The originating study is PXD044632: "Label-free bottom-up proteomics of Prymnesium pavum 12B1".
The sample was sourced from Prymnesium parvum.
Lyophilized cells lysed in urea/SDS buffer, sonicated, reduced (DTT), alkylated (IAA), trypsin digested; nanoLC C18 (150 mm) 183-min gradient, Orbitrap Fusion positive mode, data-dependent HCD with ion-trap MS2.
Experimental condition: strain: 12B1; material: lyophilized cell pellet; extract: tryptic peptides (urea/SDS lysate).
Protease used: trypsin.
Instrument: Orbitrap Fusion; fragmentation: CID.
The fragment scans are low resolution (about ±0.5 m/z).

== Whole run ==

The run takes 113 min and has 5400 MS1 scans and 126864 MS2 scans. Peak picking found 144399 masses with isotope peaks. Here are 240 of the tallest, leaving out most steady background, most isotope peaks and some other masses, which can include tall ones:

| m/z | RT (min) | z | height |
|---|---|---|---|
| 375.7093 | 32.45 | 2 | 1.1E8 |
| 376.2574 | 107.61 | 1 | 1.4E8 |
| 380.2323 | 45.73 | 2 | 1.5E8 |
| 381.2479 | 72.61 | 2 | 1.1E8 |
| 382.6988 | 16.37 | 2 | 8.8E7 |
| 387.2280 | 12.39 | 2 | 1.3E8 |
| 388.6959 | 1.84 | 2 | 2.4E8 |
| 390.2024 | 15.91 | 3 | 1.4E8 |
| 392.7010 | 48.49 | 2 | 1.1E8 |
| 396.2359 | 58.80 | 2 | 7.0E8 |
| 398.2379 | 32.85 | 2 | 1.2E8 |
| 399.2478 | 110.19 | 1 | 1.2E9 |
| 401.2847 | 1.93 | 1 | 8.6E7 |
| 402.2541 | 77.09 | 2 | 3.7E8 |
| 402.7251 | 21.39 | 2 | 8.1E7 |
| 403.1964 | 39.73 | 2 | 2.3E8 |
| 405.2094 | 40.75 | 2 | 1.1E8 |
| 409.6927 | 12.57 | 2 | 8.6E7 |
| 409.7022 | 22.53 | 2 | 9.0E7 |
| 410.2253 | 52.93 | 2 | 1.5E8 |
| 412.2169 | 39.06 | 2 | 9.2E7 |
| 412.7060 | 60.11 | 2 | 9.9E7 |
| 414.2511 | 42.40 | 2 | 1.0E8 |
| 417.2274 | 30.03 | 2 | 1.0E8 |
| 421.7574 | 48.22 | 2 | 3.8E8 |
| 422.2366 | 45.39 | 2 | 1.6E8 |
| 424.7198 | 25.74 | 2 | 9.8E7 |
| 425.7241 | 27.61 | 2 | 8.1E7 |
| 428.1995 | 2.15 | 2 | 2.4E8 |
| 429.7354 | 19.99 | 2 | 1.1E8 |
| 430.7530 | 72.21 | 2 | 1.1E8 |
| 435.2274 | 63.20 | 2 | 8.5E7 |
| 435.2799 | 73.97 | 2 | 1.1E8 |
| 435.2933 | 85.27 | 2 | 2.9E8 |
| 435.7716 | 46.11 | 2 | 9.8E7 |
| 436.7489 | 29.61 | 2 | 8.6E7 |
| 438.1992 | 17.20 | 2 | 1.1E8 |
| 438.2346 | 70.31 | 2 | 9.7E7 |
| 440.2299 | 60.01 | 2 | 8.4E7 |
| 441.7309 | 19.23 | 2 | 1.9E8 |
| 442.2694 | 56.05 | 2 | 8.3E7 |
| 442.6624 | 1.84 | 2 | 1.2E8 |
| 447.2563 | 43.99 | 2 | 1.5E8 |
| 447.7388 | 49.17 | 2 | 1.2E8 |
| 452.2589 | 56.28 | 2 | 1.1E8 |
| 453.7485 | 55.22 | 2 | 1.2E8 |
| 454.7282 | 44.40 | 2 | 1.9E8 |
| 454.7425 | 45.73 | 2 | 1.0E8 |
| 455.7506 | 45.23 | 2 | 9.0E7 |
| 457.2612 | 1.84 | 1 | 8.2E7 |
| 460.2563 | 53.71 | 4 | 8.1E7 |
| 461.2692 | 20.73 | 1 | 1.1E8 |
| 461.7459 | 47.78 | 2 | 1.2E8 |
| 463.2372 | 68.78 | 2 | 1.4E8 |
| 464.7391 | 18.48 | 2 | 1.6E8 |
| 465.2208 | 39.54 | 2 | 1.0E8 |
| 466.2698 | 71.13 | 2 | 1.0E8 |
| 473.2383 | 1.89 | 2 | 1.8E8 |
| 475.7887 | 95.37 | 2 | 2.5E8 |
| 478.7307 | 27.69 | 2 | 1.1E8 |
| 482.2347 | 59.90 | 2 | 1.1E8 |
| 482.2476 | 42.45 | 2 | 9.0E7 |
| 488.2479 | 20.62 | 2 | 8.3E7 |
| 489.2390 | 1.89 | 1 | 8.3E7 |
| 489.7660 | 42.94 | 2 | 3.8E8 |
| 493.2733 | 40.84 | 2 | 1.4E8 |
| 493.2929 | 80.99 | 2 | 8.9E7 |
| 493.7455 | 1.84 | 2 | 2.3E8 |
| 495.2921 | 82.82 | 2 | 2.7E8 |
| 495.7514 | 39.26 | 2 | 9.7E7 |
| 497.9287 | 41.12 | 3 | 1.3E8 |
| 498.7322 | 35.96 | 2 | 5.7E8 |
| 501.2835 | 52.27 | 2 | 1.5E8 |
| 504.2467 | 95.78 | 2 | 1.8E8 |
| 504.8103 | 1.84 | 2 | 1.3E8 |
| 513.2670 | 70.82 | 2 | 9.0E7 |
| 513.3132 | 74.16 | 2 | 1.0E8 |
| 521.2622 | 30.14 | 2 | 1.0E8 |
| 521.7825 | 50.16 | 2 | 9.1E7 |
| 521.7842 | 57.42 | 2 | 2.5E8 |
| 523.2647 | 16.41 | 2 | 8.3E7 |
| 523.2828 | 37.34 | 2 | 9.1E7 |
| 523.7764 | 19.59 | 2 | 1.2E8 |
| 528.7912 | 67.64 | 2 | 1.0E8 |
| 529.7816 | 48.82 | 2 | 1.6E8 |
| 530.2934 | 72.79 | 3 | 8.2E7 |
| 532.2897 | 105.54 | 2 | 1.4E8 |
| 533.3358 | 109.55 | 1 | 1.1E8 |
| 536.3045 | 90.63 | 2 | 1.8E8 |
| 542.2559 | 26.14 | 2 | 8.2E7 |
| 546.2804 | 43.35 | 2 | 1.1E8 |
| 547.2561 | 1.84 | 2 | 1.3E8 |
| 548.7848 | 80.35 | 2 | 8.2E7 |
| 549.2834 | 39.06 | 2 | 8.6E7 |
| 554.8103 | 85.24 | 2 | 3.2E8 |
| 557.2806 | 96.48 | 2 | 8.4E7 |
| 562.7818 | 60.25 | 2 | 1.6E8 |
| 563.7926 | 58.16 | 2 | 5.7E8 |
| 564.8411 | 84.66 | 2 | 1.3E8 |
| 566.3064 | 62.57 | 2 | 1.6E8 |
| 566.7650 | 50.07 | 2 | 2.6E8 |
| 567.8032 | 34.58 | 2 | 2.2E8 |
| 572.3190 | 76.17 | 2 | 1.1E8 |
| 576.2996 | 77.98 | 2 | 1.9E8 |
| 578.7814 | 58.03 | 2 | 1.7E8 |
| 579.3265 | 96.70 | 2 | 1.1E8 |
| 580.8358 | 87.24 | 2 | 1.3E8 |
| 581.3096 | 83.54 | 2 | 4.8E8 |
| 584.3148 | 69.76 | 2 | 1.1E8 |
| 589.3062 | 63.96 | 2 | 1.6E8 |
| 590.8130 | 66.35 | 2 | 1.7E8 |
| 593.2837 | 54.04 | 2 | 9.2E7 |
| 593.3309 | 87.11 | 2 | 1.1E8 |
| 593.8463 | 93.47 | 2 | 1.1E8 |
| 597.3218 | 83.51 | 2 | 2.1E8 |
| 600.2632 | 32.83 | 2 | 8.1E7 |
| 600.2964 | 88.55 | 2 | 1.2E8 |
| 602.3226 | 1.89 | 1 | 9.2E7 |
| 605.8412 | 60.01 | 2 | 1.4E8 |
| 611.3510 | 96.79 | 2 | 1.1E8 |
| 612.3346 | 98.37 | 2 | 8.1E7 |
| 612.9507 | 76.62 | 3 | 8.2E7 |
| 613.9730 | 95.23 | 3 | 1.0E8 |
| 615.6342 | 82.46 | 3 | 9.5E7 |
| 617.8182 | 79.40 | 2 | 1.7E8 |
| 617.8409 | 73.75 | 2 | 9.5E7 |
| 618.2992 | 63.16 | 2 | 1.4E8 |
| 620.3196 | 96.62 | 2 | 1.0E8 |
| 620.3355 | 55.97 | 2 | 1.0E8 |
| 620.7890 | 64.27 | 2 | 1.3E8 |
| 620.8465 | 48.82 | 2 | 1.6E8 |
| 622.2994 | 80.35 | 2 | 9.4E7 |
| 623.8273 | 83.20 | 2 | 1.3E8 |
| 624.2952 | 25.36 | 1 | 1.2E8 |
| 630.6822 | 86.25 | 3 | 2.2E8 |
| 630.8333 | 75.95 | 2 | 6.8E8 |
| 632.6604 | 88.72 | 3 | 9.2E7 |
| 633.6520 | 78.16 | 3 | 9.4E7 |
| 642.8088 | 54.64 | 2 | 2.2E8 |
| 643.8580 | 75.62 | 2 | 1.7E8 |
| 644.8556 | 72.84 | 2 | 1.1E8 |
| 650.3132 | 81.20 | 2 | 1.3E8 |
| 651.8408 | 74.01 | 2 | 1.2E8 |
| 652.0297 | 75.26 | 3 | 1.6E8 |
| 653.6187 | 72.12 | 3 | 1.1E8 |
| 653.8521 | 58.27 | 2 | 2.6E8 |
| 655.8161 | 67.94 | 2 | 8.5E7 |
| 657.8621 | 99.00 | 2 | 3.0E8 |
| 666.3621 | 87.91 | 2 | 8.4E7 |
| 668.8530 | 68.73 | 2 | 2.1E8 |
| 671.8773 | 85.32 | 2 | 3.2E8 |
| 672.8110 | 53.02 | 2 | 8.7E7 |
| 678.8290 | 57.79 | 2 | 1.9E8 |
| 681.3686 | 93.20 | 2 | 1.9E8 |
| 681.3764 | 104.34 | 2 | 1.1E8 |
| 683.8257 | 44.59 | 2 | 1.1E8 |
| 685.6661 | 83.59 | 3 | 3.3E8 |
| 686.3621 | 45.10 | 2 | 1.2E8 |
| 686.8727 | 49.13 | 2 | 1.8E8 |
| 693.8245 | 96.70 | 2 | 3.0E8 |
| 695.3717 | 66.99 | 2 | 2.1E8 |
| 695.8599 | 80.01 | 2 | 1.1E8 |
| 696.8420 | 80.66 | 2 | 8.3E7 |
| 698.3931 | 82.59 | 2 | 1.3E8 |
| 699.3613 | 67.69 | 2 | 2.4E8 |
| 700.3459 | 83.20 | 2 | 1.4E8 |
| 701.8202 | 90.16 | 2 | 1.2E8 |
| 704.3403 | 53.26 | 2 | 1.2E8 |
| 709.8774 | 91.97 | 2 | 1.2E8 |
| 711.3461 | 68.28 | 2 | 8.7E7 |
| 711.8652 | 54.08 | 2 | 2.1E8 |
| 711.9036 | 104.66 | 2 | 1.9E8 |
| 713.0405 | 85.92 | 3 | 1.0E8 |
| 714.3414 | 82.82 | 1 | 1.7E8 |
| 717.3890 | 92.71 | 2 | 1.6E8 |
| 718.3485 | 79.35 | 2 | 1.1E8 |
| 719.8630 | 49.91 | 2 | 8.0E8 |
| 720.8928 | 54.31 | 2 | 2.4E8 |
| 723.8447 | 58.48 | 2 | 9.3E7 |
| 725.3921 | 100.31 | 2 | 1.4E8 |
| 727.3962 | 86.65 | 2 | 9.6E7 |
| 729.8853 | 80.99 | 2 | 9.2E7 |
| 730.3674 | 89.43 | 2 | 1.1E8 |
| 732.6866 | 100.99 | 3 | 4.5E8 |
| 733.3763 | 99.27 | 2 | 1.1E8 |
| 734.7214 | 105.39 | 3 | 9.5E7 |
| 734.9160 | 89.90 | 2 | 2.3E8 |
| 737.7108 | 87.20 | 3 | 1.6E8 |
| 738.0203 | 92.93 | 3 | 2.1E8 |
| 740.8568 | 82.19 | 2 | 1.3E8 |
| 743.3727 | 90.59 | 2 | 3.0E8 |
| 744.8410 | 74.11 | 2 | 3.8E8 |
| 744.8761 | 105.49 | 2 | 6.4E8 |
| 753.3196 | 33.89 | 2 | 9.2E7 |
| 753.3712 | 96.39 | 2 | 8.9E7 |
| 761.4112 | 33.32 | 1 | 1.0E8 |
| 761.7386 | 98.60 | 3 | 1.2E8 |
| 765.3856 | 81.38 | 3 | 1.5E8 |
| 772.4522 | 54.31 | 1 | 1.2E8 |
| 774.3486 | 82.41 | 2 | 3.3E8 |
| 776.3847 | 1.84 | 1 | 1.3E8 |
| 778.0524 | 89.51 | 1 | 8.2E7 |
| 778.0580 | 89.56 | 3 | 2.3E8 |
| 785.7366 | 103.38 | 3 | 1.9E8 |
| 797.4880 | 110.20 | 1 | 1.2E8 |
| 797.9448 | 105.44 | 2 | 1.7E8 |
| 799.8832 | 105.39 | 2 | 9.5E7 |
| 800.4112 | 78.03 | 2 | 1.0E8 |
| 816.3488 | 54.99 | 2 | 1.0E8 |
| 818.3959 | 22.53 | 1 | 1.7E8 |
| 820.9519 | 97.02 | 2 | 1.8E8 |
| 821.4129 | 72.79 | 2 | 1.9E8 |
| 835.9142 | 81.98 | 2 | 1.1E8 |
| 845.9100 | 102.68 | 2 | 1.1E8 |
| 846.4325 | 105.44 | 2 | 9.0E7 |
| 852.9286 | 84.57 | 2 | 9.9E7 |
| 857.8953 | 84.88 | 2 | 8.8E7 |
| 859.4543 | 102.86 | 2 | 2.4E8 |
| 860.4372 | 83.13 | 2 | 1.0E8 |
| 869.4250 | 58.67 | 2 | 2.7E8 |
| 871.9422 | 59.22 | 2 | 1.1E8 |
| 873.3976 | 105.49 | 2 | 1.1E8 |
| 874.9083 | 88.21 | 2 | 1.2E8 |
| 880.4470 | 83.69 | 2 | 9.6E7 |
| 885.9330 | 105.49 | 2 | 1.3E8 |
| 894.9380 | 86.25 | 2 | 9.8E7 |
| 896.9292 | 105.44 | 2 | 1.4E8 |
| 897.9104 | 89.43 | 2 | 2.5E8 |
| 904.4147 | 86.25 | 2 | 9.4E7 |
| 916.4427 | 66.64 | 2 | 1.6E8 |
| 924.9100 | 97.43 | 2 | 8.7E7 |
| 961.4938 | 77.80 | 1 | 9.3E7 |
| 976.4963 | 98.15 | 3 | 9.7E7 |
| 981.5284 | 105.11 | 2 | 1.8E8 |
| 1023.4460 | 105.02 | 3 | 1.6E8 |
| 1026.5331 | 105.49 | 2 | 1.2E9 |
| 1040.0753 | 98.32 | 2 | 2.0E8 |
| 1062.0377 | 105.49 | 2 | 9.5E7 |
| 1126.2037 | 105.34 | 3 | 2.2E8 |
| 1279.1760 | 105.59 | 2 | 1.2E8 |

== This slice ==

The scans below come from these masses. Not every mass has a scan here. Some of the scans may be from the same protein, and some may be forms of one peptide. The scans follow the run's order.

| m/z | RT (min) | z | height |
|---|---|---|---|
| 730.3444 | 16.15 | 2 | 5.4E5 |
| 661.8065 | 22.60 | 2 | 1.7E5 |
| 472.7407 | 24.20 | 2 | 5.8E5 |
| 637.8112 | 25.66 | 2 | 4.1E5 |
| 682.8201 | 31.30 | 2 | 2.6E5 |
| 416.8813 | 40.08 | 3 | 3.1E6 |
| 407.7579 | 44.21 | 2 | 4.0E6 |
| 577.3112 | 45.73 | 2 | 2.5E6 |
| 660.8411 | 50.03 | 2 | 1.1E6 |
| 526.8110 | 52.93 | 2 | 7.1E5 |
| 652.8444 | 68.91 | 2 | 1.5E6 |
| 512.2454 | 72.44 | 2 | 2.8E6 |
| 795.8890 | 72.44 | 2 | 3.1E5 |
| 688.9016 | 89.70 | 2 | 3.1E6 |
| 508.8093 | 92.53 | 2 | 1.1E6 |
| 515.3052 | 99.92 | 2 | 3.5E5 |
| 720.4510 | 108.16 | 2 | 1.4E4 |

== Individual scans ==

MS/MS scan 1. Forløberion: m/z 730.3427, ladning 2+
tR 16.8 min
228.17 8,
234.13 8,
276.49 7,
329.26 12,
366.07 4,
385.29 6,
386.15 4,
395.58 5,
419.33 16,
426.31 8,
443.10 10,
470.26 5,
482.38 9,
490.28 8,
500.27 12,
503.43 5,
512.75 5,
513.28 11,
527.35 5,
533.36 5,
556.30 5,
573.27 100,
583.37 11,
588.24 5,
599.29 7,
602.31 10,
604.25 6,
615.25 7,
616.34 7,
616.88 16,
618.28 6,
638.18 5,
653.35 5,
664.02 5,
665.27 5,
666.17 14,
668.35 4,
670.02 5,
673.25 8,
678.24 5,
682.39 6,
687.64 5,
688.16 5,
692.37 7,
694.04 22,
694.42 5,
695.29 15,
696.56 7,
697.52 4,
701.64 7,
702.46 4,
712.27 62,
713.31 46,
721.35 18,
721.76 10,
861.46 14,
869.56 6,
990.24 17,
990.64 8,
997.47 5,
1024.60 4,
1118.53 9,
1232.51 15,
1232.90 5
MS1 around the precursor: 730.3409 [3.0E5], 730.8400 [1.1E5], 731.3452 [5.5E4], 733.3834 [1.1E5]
Possible peptides:
1) NINQENEGAANASK (90%)
From: RecF/RecN/SMC N-terminal domain-containing protein (AB1Y20_023134, A0AB34JFV5)
Identified fragments:
ion	m/z
b2	228.17
y2	234.13
y4	419.33
b4	470.26
y5	490.28
b5	599.29
y12++	616.88
y7	618.28
b6-H2O	695.29
precursor-H2O++	721.35
y9	861.46
y10	990.24
b10-NH3	1024.60
y11	1118.53
y12	1232.51

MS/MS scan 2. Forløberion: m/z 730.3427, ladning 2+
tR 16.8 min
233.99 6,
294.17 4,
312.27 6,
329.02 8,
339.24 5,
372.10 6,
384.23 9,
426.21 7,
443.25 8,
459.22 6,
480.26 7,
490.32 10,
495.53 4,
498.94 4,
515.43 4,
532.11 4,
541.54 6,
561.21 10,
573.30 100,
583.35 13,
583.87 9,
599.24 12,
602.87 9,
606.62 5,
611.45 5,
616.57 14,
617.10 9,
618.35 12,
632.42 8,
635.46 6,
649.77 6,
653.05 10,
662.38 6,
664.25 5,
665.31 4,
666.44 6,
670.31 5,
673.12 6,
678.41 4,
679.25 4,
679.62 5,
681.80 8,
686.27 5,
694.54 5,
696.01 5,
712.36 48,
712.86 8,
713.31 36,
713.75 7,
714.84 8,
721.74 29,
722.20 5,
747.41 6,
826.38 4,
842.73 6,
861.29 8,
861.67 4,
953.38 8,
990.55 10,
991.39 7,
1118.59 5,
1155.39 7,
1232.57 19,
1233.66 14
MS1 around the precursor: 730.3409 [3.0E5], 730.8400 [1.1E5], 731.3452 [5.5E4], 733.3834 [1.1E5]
Same precursor as scan 1 and at about the same time. The peaks in common include scan 1's y2, y5, y7, y9, y10, y11, y12 and y12++.
Possible peptides:
1) NINQENEGAANASK (90%)
From: RecF/RecN/SMC N-terminal domain-containing protein (AB1Y20_023134, A0AB34JFV5)
Identified fragments:
ion	m/z
y2	233.99
y5	490.32
y6	561.21
b5	599.24
y12++	617.10
y7	618.35
y8	747.41
y9	861.29
b9-NH3	953.38
y10	990.55
y10 isotope	991.39
y11	1118.59
b11	1155.39
y12	1232.57
y12 isotope	1233.66

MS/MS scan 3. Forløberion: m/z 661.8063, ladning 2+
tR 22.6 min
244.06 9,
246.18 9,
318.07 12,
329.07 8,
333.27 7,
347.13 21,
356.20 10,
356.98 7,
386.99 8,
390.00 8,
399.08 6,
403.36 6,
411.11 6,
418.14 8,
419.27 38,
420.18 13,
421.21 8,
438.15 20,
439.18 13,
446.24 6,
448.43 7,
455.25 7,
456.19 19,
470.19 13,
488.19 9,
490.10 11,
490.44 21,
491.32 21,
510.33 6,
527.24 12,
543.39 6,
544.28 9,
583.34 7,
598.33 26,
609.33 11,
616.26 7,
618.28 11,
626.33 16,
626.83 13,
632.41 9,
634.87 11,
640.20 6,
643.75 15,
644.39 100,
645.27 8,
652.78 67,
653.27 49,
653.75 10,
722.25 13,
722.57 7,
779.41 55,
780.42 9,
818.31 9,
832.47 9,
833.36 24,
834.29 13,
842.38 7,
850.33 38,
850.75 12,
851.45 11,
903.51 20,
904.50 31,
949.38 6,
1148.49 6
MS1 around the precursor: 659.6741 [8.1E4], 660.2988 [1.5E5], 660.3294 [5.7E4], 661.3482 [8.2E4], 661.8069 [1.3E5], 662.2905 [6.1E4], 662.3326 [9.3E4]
Possible peptides:
1) QASSVAGGGSMGSAR (99%)
From: Uncharacterized protein (AB1Y20_021943, A0AB34JFS3)
Identified fragments:
ion	m/z
y2	246.18
y3	333.27
b4-H2O	356.20
y4 or y9++	390.00
b5-H2O	455.25
b5-NH3	456.19
b6-NH3	527.24
b6	544.28
b7-H2O	583.34
b8-H2O	640.20
precursor-H2O++	652.78
y8	722.25
y9	779.41
y9 isotope	780.42
y10-H2O	832.47
y10-NH3	833.36
y10-NH3 isotope	834.29
y10	850.33
y11	949.38
b14	1148.49

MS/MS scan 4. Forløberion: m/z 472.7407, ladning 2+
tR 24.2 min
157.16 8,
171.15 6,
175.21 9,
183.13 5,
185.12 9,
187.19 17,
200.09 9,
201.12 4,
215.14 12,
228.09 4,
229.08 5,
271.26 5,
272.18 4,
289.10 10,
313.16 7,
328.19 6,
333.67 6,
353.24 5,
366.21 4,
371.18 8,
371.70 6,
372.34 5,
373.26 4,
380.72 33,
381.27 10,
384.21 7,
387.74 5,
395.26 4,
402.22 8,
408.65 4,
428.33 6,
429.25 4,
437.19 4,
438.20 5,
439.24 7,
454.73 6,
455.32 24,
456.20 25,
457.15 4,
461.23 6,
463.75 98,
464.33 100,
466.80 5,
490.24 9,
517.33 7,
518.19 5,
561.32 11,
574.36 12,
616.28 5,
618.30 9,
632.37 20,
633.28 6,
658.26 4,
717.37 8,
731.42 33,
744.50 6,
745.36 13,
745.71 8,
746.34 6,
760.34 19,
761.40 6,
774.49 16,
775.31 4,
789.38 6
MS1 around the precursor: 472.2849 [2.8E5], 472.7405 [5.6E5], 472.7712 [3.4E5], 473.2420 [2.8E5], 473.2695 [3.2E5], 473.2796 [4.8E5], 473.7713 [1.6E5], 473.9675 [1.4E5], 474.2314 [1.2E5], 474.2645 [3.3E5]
Possible peptides:
1) LAQDDINR (80%)
2) ALQDEVNR (20%)
Another sequence also explains some of the peaks.
From: AsmA-like C-terminal domain-containing protein (AB1Y20_000491, A0AB34K8Q0), if the peptide is right
Identified fragments (top candidate):
ion	m/z
y1	175.21
b2	185.12
y2	289.10
b3	313.16
y6++	380.72
y3-H2O	384.21
y3	402.22
b4	428.33
precursor-H2O++	463.75
y4	517.33
y5	632.37
y5 isotope	633.28
y6	760.34
y6 isotope	761.40

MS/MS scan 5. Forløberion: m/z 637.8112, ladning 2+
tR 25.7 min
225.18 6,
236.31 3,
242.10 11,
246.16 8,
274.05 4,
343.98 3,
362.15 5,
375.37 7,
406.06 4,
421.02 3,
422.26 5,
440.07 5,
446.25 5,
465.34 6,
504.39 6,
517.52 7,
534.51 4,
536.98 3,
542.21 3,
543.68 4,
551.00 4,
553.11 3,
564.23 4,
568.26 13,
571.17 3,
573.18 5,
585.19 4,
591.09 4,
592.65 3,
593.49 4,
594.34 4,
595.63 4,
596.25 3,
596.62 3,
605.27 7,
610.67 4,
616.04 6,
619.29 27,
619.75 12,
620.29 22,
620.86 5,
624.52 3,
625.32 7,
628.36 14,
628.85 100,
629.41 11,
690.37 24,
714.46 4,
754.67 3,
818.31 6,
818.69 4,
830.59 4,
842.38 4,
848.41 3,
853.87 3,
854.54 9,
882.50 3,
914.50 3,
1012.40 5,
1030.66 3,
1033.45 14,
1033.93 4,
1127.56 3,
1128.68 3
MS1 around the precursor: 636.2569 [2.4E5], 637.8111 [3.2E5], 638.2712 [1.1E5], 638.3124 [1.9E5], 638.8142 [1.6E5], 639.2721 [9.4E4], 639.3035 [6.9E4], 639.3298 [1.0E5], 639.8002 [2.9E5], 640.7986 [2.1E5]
Possible peptides:
1) QLSQQGEEEVK (99%)
From: RecF/RecN/SMC N-terminal domain-containing protein (AB1Y20_023134, A0AB34JFV5)
Identified fragments:
ion	m/z
b2-NH3	225.18
b2	242.10
y2	246.16
y3	375.37
b4-NH3	440.07
y4	504.39
b5-NH3	568.26
b5	585.19
b6-NH3	625.32
precursor-H2O++	628.85
y6	690.37
y7	818.31
b8-H2O	882.50
b9-NH3	1012.40
y9	1033.45

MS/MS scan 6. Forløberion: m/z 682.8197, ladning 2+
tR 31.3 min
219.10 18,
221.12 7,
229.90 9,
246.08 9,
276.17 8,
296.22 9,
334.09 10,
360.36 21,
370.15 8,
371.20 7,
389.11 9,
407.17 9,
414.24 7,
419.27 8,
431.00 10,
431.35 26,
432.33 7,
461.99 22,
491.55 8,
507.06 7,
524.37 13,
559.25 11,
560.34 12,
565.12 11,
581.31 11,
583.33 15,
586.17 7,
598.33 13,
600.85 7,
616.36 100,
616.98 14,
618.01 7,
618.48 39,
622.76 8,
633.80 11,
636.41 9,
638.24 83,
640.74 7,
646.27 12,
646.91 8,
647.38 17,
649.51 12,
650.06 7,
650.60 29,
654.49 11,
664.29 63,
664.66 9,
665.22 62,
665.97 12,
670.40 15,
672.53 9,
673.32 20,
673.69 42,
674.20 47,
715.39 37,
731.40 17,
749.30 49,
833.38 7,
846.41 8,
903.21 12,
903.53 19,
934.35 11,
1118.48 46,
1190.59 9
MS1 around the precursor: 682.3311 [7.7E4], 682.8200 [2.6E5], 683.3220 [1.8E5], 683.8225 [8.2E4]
Possible peptides:
1) M[Oxidation]VSQGMVGQANAR (99%)
From: RuvB-like helicase (AB1Y20_021979, A0AB34JHG6)
Identified fragments:
ion	m/z
a2	219.10
y2	246.08
b3	334.09
y3	360.36
y4-NH3	414.24
y4	431.35
y4 isotope	432.33
b4	461.99
y5	559.25
y6	616.36
b6	650.06
precursor-H2O++	674.20
y7	715.39
b7-H2O	731.40
b7	749.30
y8	846.41
y9	903.53
b9	934.35
y11	1118.48
b12	1190.59

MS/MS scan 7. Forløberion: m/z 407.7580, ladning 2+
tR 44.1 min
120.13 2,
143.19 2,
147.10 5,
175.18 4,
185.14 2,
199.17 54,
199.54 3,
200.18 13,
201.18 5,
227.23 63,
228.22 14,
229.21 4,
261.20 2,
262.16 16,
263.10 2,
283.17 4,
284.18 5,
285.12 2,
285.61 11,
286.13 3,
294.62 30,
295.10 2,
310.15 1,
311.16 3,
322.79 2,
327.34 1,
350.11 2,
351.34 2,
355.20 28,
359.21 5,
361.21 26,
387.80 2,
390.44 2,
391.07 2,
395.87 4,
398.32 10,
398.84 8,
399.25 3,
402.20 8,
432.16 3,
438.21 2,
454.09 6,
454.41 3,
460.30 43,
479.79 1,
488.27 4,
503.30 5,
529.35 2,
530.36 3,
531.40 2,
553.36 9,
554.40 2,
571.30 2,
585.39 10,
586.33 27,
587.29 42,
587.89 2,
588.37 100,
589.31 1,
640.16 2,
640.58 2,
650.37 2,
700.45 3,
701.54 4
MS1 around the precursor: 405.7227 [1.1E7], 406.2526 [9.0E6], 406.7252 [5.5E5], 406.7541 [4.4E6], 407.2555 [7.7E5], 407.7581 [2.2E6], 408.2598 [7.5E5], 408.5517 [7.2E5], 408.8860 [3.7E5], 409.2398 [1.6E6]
Possible peptides:
1) LLQVVSR (99%)
From: Uncharacterized protein (AB1Y20_021366, A0AB34JJX3)
Identified fragments:
ion	m/z
y1	175.18
a2	199.17
b2	227.23
y2	262.16
y5++	294.62
b3	355.20
y3	361.21
precursor-H2O++	398.84
b4	454.41
y4	460.30
b5	553.36
b5 isotope	554.40
y5-NH3	571.30
y5	588.37
y5 isotope	589.31
y6	701.54

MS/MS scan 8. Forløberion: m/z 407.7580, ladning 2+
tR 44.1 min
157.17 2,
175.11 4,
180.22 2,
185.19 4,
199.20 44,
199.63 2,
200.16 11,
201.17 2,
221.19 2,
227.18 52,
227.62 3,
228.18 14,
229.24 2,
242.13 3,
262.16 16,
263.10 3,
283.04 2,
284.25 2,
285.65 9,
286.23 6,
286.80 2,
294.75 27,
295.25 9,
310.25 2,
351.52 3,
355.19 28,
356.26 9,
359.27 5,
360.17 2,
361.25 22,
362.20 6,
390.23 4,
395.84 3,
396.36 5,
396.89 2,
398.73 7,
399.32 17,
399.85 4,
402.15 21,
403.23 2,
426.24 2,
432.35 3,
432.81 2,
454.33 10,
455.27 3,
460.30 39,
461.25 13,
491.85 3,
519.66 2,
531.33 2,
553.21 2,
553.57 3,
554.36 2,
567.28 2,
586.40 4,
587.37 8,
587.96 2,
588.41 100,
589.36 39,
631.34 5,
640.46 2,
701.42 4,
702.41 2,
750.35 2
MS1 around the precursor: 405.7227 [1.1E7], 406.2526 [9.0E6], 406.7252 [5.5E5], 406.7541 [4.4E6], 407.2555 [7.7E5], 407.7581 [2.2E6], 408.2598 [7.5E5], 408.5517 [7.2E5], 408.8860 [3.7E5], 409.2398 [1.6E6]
Same precursor as scan 7 and at about the same time. Shared peaks include that scan's b4, y1, y2, y3, y4, y5, y5++ and y6.
Possible peptides:
1) LLQVVSR (99%)
From: Uncharacterized protein (AB1Y20_021366, A0AB34JJX3)
Identified fragments:
ion	m/z
y1-H2O	157.17
y1	175.11
a2	199.20
b2	227.18
y2	262.16
y5-H2O++	285.65
y5++	294.75
b3	355.19
b3 isotope	356.26
y3	361.25
y3 isotope	362.20
b4	454.33
b4 isotope	455.27
y4	460.30
y4 isotope	461.25
y5	588.41
y5 isotope	589.36
b6	640.46
y6	701.42

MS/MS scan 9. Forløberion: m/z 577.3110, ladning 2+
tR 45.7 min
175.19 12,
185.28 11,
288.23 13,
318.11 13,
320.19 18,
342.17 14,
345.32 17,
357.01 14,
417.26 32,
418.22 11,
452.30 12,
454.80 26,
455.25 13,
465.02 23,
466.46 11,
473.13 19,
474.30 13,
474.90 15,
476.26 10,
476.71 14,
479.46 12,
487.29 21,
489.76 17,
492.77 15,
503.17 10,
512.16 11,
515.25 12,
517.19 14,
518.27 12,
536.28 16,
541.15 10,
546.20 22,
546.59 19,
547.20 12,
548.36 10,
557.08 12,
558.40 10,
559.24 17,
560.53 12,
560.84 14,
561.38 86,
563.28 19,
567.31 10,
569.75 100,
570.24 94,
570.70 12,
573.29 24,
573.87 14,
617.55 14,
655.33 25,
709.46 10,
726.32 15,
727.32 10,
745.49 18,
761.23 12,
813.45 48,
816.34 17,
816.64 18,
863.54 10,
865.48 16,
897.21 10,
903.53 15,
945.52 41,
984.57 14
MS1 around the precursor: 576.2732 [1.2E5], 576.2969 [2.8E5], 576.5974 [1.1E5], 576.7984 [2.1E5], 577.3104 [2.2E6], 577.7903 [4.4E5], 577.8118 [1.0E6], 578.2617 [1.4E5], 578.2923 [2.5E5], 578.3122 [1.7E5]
Possible peptides: no reliable match

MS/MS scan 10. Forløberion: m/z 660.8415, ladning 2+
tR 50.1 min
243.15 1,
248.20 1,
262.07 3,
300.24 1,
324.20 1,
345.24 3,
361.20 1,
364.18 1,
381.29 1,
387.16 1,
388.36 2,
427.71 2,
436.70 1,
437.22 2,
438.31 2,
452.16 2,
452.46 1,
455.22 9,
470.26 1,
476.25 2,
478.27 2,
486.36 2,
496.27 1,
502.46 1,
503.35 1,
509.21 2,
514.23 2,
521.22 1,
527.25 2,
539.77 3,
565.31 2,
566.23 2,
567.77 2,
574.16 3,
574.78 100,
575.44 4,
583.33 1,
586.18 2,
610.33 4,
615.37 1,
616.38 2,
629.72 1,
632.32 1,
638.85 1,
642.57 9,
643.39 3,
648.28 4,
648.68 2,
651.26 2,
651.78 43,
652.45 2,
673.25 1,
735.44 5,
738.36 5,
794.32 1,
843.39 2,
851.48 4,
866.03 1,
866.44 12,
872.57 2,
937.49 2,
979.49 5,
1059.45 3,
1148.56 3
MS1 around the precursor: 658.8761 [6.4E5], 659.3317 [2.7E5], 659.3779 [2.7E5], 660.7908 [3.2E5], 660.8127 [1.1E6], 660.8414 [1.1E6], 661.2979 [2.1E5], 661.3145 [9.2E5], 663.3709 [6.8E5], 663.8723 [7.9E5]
Possible peptides:
1) ELVGALQTM[Oxidation]NTK (99%)
From: legumain (AB1Y20_009261, A0AB34K1L1)
Identified fragments:
ion	m/z
y3-NH3	345.24
b5-H2O	452.16
y10++	539.77
y5	610.33
precursor-H2O++	651.78
y6	738.36
y7	851.48
y9	979.49

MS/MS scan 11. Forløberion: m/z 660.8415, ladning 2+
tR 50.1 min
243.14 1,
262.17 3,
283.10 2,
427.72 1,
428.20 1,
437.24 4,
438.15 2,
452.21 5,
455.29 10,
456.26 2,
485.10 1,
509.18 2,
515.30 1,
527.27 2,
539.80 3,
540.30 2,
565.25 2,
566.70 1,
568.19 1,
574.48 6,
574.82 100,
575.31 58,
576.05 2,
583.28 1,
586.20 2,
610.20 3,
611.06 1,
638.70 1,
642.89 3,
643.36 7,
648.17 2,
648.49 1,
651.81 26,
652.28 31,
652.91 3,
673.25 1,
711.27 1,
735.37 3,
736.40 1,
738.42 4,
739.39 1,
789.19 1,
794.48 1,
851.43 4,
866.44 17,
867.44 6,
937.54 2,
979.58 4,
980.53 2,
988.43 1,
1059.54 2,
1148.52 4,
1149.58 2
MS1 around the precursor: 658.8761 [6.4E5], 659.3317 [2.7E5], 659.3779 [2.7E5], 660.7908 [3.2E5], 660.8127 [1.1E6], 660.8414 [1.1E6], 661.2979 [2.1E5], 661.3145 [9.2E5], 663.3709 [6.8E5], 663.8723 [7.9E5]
Same precursor as scan 10 and at about the same time. Recurring here: that scan's y5, y6, y7, y9 and y10++.
Possible peptides:
1) ELVGALQTM[Oxidation]NTK (99%)
From: legumain (AB1Y20_009261, A0AB34K1L1)
Identified fragments:
ion	m/z
b5-H2O	452.21
y10++	539.80
b6-H2O	565.25
y5	610.20
y5 isotope	611.06
precursor-H2O++	652.28
y6	738.42
y6 isotope	739.39
y7	851.43
y9	979.58
y9 isotope	980.53

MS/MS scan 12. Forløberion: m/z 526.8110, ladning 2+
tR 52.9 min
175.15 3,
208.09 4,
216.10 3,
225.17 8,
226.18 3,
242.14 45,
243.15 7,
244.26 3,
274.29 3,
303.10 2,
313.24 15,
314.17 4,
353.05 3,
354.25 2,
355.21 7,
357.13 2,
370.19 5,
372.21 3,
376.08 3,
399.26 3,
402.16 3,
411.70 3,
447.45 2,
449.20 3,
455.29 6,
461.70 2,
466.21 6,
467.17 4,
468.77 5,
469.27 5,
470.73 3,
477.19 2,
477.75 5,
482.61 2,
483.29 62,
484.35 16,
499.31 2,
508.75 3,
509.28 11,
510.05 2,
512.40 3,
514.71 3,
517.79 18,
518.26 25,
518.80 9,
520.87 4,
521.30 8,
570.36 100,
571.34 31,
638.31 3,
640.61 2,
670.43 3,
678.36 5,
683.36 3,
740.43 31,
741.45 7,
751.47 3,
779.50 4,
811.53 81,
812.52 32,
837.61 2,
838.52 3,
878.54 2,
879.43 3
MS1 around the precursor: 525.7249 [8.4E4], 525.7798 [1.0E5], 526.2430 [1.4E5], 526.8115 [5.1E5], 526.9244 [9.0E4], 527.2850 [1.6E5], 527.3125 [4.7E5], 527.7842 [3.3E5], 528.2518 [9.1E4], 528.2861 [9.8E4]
Possible peptides:
1) LQAGLPAGAVR (99%)
From: Aminotransferase class V domain-containing protein (AB1Y20_001122, A0AB34KAI8)
Identified fragments:
ion	m/z
y1	175.15
b2-NH3	225.17
b2	242.14
y2	274.29
b3	313.24
b4	370.19
y4	402.16
b5-NH3	466.21
b5	483.29
b5 isotope	484.35
precursor-H2O++	517.79
y6	570.36
y6 isotope	571.34
y7	683.36
y8	740.43
y8 isotope	741.45
a9	751.47
b9	779.50
y9	811.53
y9 isotope	812.52
b10	878.54

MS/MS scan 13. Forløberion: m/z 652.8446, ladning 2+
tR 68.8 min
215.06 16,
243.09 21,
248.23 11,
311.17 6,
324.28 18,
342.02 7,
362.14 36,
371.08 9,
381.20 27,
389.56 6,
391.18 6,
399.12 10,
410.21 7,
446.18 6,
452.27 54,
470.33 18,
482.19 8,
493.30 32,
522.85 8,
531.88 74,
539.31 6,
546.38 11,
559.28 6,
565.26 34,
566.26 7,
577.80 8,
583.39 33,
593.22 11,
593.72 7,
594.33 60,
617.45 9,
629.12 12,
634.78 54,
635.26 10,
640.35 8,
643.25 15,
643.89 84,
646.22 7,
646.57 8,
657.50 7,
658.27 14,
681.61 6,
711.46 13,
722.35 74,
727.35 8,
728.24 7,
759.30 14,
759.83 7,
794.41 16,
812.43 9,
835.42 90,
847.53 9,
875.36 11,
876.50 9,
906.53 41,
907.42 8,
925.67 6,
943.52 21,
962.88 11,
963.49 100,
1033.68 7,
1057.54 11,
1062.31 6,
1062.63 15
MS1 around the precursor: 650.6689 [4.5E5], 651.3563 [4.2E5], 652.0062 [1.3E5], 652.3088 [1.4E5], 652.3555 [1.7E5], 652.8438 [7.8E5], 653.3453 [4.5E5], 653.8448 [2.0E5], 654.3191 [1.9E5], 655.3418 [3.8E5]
Against scan 10, this peptide measures about 15.99 Da lighter. Shifted by that mass, divided by the ion's charge: scan 10's y5 to 594.33, y6 to 722.35, y7 to 835.42, y9 to 963.49, y10++ to 531.88.
Possible peptides:
1) ELVGALQTMNTK (99%)
From: legumain (AB1Y20_009261, A0AB34K1L1)
Identified fragments:
ion	m/z
a2	215.06
b2	243.09
y2	248.23
b3-H2O	324.28
y3 or y6++	362.14
b4-H2O	381.20
b4	399.12
b5-H2O	452.27
b5	470.33
y9++	482.19
y4	493.30
y10-H2O++	522.85
y10++	531.88
b6	583.39
y5	594.33
precursor-H2O++	643.89
b7	711.46
y6	722.35
b8-H2O	794.41
b8	812.43
y7	835.42
y8	906.53
y8 isotope	907.42
b9-H2O	925.67
b9	943.52
y9	963.49
b10	1057.54
y10	1062.63

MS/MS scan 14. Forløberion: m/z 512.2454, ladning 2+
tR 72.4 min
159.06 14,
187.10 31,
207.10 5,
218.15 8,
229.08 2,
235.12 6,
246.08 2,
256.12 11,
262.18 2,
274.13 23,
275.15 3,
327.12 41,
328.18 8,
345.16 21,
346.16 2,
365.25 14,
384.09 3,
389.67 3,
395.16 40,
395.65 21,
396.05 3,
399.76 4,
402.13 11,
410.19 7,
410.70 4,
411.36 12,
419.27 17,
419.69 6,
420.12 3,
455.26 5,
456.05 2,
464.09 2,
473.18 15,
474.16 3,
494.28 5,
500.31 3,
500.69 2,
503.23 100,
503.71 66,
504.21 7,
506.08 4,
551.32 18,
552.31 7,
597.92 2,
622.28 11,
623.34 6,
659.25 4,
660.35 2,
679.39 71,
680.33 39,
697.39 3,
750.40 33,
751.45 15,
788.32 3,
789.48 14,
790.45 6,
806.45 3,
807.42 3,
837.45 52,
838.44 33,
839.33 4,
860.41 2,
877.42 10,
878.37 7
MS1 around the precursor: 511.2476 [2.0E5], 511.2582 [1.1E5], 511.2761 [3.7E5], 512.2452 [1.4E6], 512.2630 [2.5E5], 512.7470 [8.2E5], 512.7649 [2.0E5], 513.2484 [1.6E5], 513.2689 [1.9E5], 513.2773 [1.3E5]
Possible peptides:
1) DASAGAWFAK (99%)
From: Uncharacterized protein (AB1Y20_021366, A0AB34JJX3)
Identified fragments:
ion	m/z
b2	187.10
y2	218.15
a3	246.08
b3-H2O	256.12
b3	274.13
b4-H2O	327.12
b4	345.16
y3	365.25
b5-H2O	384.09
b5	402.13
y8++	419.27
b6-H2O	455.26
b6	473.18
b6 isotope	474.16
precursor-H2O++	503.23
y4	551.32
y4 isotope	552.31
y5	622.28
b7	659.25
b7 isotope	660.35
y6	679.39
y6 isotope	680.33
y7	750.40
y7 isotope	751.45
b8-H2O	788.32
b8	806.45
y8	837.45
y8 isotope	838.44
b9	877.42
b9 isotope	878.37

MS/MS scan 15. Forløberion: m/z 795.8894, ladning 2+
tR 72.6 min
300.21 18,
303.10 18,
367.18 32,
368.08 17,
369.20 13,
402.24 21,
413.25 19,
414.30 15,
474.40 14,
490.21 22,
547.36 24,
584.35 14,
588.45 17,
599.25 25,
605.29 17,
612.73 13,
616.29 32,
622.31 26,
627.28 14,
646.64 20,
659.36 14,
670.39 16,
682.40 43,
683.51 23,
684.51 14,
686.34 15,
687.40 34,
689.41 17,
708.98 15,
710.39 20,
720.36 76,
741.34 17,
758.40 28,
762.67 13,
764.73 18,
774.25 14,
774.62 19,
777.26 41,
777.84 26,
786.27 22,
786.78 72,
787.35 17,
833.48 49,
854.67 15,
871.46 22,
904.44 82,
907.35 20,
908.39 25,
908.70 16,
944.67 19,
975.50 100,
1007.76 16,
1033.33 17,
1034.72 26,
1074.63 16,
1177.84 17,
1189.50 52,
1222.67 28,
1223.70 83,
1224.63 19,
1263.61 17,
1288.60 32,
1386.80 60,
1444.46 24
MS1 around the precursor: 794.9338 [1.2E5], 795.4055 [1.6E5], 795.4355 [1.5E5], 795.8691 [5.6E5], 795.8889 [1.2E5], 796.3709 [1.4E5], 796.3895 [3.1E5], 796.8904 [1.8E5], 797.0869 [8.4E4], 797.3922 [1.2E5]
Possible peptides:
1) ITVEDGAMQVDGTVR (90%)
From: AsmA-like C-terminal domain-containing protein (AB1Y20_000491, A0AB34K8Q0)
Identified fragments:
ion	m/z
y5	547.36
b7	686.34
y7	774.62
precursor-H2O++	786.78
y10	1033.33

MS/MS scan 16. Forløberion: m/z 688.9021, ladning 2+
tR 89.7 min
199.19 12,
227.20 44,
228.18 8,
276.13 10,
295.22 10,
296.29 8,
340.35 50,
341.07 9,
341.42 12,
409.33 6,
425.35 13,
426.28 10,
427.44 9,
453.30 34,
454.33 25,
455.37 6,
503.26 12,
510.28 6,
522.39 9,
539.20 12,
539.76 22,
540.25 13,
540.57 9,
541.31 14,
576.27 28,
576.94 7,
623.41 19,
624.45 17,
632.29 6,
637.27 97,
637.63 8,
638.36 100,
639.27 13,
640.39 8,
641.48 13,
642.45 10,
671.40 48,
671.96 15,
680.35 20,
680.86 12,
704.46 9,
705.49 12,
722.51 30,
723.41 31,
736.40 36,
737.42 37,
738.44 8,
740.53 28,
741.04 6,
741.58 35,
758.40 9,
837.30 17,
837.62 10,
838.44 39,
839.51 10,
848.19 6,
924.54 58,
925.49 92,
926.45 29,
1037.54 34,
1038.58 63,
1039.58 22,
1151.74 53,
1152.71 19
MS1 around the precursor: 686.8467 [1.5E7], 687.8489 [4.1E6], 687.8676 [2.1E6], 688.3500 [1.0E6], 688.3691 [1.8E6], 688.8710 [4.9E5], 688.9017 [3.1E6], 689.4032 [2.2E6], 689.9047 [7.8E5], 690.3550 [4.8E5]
Possible peptides:
1) LLIISTVPYTEK (99%)
From: RuvB-like helicase (AB1Y20_021979, A0AB34JHG6)
Identified fragments:
ion	m/z
a2	199.19
b2	227.20
y2	276.13
b3	340.35
a4	425.35
b4	453.30
y9-H2O++	510.28
b5-H2O	522.39
y4	540.25
b6-H2O	623.41
y11++	632.29
y5	637.27
b6	641.48
b7-H2O	722.51
y6	736.40
b7	740.53
b8	837.62
y8	924.54
y9	1037.54

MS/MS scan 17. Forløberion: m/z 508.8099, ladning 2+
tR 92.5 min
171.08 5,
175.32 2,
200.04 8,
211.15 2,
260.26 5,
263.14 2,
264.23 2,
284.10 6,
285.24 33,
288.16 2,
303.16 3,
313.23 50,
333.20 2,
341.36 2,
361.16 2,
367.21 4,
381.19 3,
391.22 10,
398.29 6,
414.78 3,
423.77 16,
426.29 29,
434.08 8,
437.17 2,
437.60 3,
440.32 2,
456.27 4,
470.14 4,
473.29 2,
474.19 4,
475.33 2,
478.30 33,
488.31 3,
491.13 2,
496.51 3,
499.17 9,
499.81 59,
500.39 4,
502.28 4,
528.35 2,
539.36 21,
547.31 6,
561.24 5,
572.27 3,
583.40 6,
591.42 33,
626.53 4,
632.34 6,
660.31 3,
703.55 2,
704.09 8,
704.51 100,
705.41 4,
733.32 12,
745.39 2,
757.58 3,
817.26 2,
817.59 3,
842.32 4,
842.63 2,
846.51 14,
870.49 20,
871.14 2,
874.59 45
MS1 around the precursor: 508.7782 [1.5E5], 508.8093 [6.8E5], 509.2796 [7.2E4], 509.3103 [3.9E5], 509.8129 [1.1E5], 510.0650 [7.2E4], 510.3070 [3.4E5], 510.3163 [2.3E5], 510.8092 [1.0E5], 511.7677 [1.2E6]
Possible peptides:
1) AAGIILSMIK (99%)
From: RuvB-like helicase (AB1Y20_021979, A0AB34JHG6)
Identified fragments:
ion	m/z
b3	200.04
y2	260.26
a4	285.24
b4	313.23
y3	391.22
a5	398.29
b5	426.29
y4	478.30
precursor-H2O++	499.81
b6	539.36
y5	591.42
b7	626.53
y6	704.51
y6 isotope	705.41
b8	757.58
y7	817.59
b9	870.49
y8	874.59

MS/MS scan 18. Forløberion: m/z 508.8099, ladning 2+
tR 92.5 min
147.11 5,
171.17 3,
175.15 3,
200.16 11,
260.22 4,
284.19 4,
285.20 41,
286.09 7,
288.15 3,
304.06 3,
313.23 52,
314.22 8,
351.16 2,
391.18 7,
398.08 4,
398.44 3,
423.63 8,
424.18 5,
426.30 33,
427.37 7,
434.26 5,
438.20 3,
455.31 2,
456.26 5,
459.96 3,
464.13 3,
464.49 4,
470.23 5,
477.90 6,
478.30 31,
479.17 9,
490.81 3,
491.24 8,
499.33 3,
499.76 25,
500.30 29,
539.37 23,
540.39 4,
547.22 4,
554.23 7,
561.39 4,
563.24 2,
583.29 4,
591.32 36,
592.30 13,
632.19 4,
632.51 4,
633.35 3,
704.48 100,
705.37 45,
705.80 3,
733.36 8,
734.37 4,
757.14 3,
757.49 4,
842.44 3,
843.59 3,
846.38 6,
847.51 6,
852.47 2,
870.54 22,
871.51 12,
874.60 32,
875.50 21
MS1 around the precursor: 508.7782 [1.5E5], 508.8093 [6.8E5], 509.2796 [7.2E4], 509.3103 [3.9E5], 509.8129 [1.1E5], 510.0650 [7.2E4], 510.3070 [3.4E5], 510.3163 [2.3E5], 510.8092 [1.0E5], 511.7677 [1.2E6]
Same precursor as scan 17 and at about the same time. Shared peaks include scan 17's b8, b9, y2, y3, y4, y5, y6 and y8.
Possible peptides:
1) AAGIILSMIK (99%)
From: RuvB-like helicase (AB1Y20_021979, A0AB34JHG6)
Identified fragments:
ion	m/z
y1	147.11
b3	200.16
y2	260.22
a4	285.20
b4	313.23
y3	391.18
b5	426.30
b5 isotope	427.37
y4	478.30
y4 isotope	479.17
precursor-H2O++	499.76
b6	539.37
b6 isotope	540.39
y5	591.32
y5 isotope	592.30
y6	704.48
y6 isotope	705.37
b8	757.49
b9-H2O	852.47
b9	870.54
b9 isotope	871.51
y8	874.60
y8 isotope	875.50

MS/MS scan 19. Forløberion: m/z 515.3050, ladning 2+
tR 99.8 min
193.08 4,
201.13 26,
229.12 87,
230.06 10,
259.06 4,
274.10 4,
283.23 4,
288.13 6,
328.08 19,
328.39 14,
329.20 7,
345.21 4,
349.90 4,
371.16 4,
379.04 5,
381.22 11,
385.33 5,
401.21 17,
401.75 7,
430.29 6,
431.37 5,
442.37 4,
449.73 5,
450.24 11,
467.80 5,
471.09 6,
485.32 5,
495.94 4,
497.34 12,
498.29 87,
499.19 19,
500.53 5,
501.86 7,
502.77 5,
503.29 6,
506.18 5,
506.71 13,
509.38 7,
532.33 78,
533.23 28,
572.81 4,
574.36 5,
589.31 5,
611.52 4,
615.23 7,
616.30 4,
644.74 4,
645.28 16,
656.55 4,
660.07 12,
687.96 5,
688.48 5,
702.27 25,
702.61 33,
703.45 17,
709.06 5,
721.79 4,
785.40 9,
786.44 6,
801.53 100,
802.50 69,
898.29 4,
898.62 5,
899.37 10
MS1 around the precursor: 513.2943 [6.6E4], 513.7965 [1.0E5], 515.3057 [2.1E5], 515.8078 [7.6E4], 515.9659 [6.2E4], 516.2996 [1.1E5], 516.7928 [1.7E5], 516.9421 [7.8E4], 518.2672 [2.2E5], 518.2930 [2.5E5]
Possible peptides:
1) VEVGLPFLR (99%)
From: AsmA-like C-terminal domain-containing protein (AB1Y20_000491, A0AB34K8Q0)
Identified fragments:
ion	m/z
a2	201.13
b2	229.12
y2	288.13
b3	328.08
b4	385.33
y7++	401.21
b5	498.29
b5 isotope	499.19
y4	532.33
y4 isotope	533.23
y5	645.28
y6	702.61
y6 isotope	703.45
y7	801.53

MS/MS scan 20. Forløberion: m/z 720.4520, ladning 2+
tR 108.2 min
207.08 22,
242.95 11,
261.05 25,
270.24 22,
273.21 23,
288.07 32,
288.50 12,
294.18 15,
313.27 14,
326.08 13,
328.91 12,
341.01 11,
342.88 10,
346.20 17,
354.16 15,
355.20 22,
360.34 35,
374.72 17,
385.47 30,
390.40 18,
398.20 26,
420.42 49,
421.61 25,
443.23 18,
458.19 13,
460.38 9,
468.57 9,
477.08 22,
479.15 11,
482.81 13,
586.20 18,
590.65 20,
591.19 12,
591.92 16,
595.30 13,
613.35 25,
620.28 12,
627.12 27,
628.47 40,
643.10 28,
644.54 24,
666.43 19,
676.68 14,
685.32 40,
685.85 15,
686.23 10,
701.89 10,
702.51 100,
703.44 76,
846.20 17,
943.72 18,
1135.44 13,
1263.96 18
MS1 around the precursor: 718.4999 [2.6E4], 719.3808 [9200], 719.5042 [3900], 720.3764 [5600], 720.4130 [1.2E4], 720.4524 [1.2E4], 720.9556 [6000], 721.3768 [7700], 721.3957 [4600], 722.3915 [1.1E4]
Possible peptides: unassigned

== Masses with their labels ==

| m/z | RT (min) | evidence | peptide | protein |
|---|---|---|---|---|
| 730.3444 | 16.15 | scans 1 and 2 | NINQENEGAANASK | RecF/RecN/SMC N-terminal domain-containing protein (A0AB34JFV5) |
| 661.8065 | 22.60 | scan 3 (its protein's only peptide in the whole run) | QASSVAGGGSMGSAR | Uncharacterized protein (A0AB34JFS3) (rests on one peptide) |
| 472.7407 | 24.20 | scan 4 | LAQDDINR (uncertain) | AsmA-like C-terminal domain-containing protein (A0AB34K8Q0), if the peptide is right |
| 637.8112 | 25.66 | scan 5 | QLSQQGEEEVK | RecF/RecN/SMC N-terminal domain-containing protein (A0AB34JFV5) |
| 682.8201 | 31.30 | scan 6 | M[Oxidation]VSQGMVGQANAR | RuvB-like helicase (A0AB34JHG6) |
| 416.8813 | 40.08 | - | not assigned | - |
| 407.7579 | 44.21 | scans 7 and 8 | LLQVVSR | Uncharacterized protein (A0AB34JJX3) |
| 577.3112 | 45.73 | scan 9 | not assigned | - |
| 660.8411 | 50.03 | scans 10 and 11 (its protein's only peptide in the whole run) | ELVGALQTM[Oxidation]NTK | legumain (A0AB34K1L1) (rests on one peptide) |
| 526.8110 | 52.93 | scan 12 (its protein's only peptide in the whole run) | LQAGLPAGAVR | Aminotransferase class V domain-containing protein (A0AB34KAI8) (rests on one peptide) |
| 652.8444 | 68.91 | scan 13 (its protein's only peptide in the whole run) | ELVGALQTMNTK | legumain (A0AB34K1L1) (rests on one peptide) |
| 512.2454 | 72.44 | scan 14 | DASAGAWFAK | Uncharacterized protein (A0AB34JJX3) |
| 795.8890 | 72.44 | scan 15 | ITVEDGAMQVDGTVR | AsmA-like C-terminal domain-containing protein (A0AB34K8Q0) |
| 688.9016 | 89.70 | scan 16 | LLIISTVPYTEK | RuvB-like helicase (A0AB34JHG6) |
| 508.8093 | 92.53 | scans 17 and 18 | AAGIILSMIK | RuvB-like helicase (A0AB34JHG6) |
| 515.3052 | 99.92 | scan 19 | VEVGLPFLR | AsmA-like C-terminal domain-containing protein (A0AB34K8Q0) |
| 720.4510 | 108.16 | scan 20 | not assigned | - |

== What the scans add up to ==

- Scans 1, 2 and 5: 2 peptides of RecF/RecN/SMC N-terminal domain-containing protein (AB1Y20_023134, A0AB34JFV5). These scans cover residues 342-352 and 836-849 of its 1094 residues.
- Scans 6, 16, 17 and 18: 3 peptides of RuvB-like helicase (AB1Y20_021979, A0AB34JHG6). These scans cover residues 104-116, 118-127 and 419-430 of its 532 residues.
- Scans 7, 8 and 14: 2 peptides of Uncharacterized protein (AB1Y20_021366, A0AB34JJX3). These scans cover residues 113-122 and 423-429 of its 579 residues.
- Scans 15 and 19: 2 peptides of AsmA-like C-terminal domain-containing protein (AB1Y20_000491, A0AB34K8Q0). These scans cover residues 302-310 and 325-339 of its 396 residues. Scan 4 may belong here too.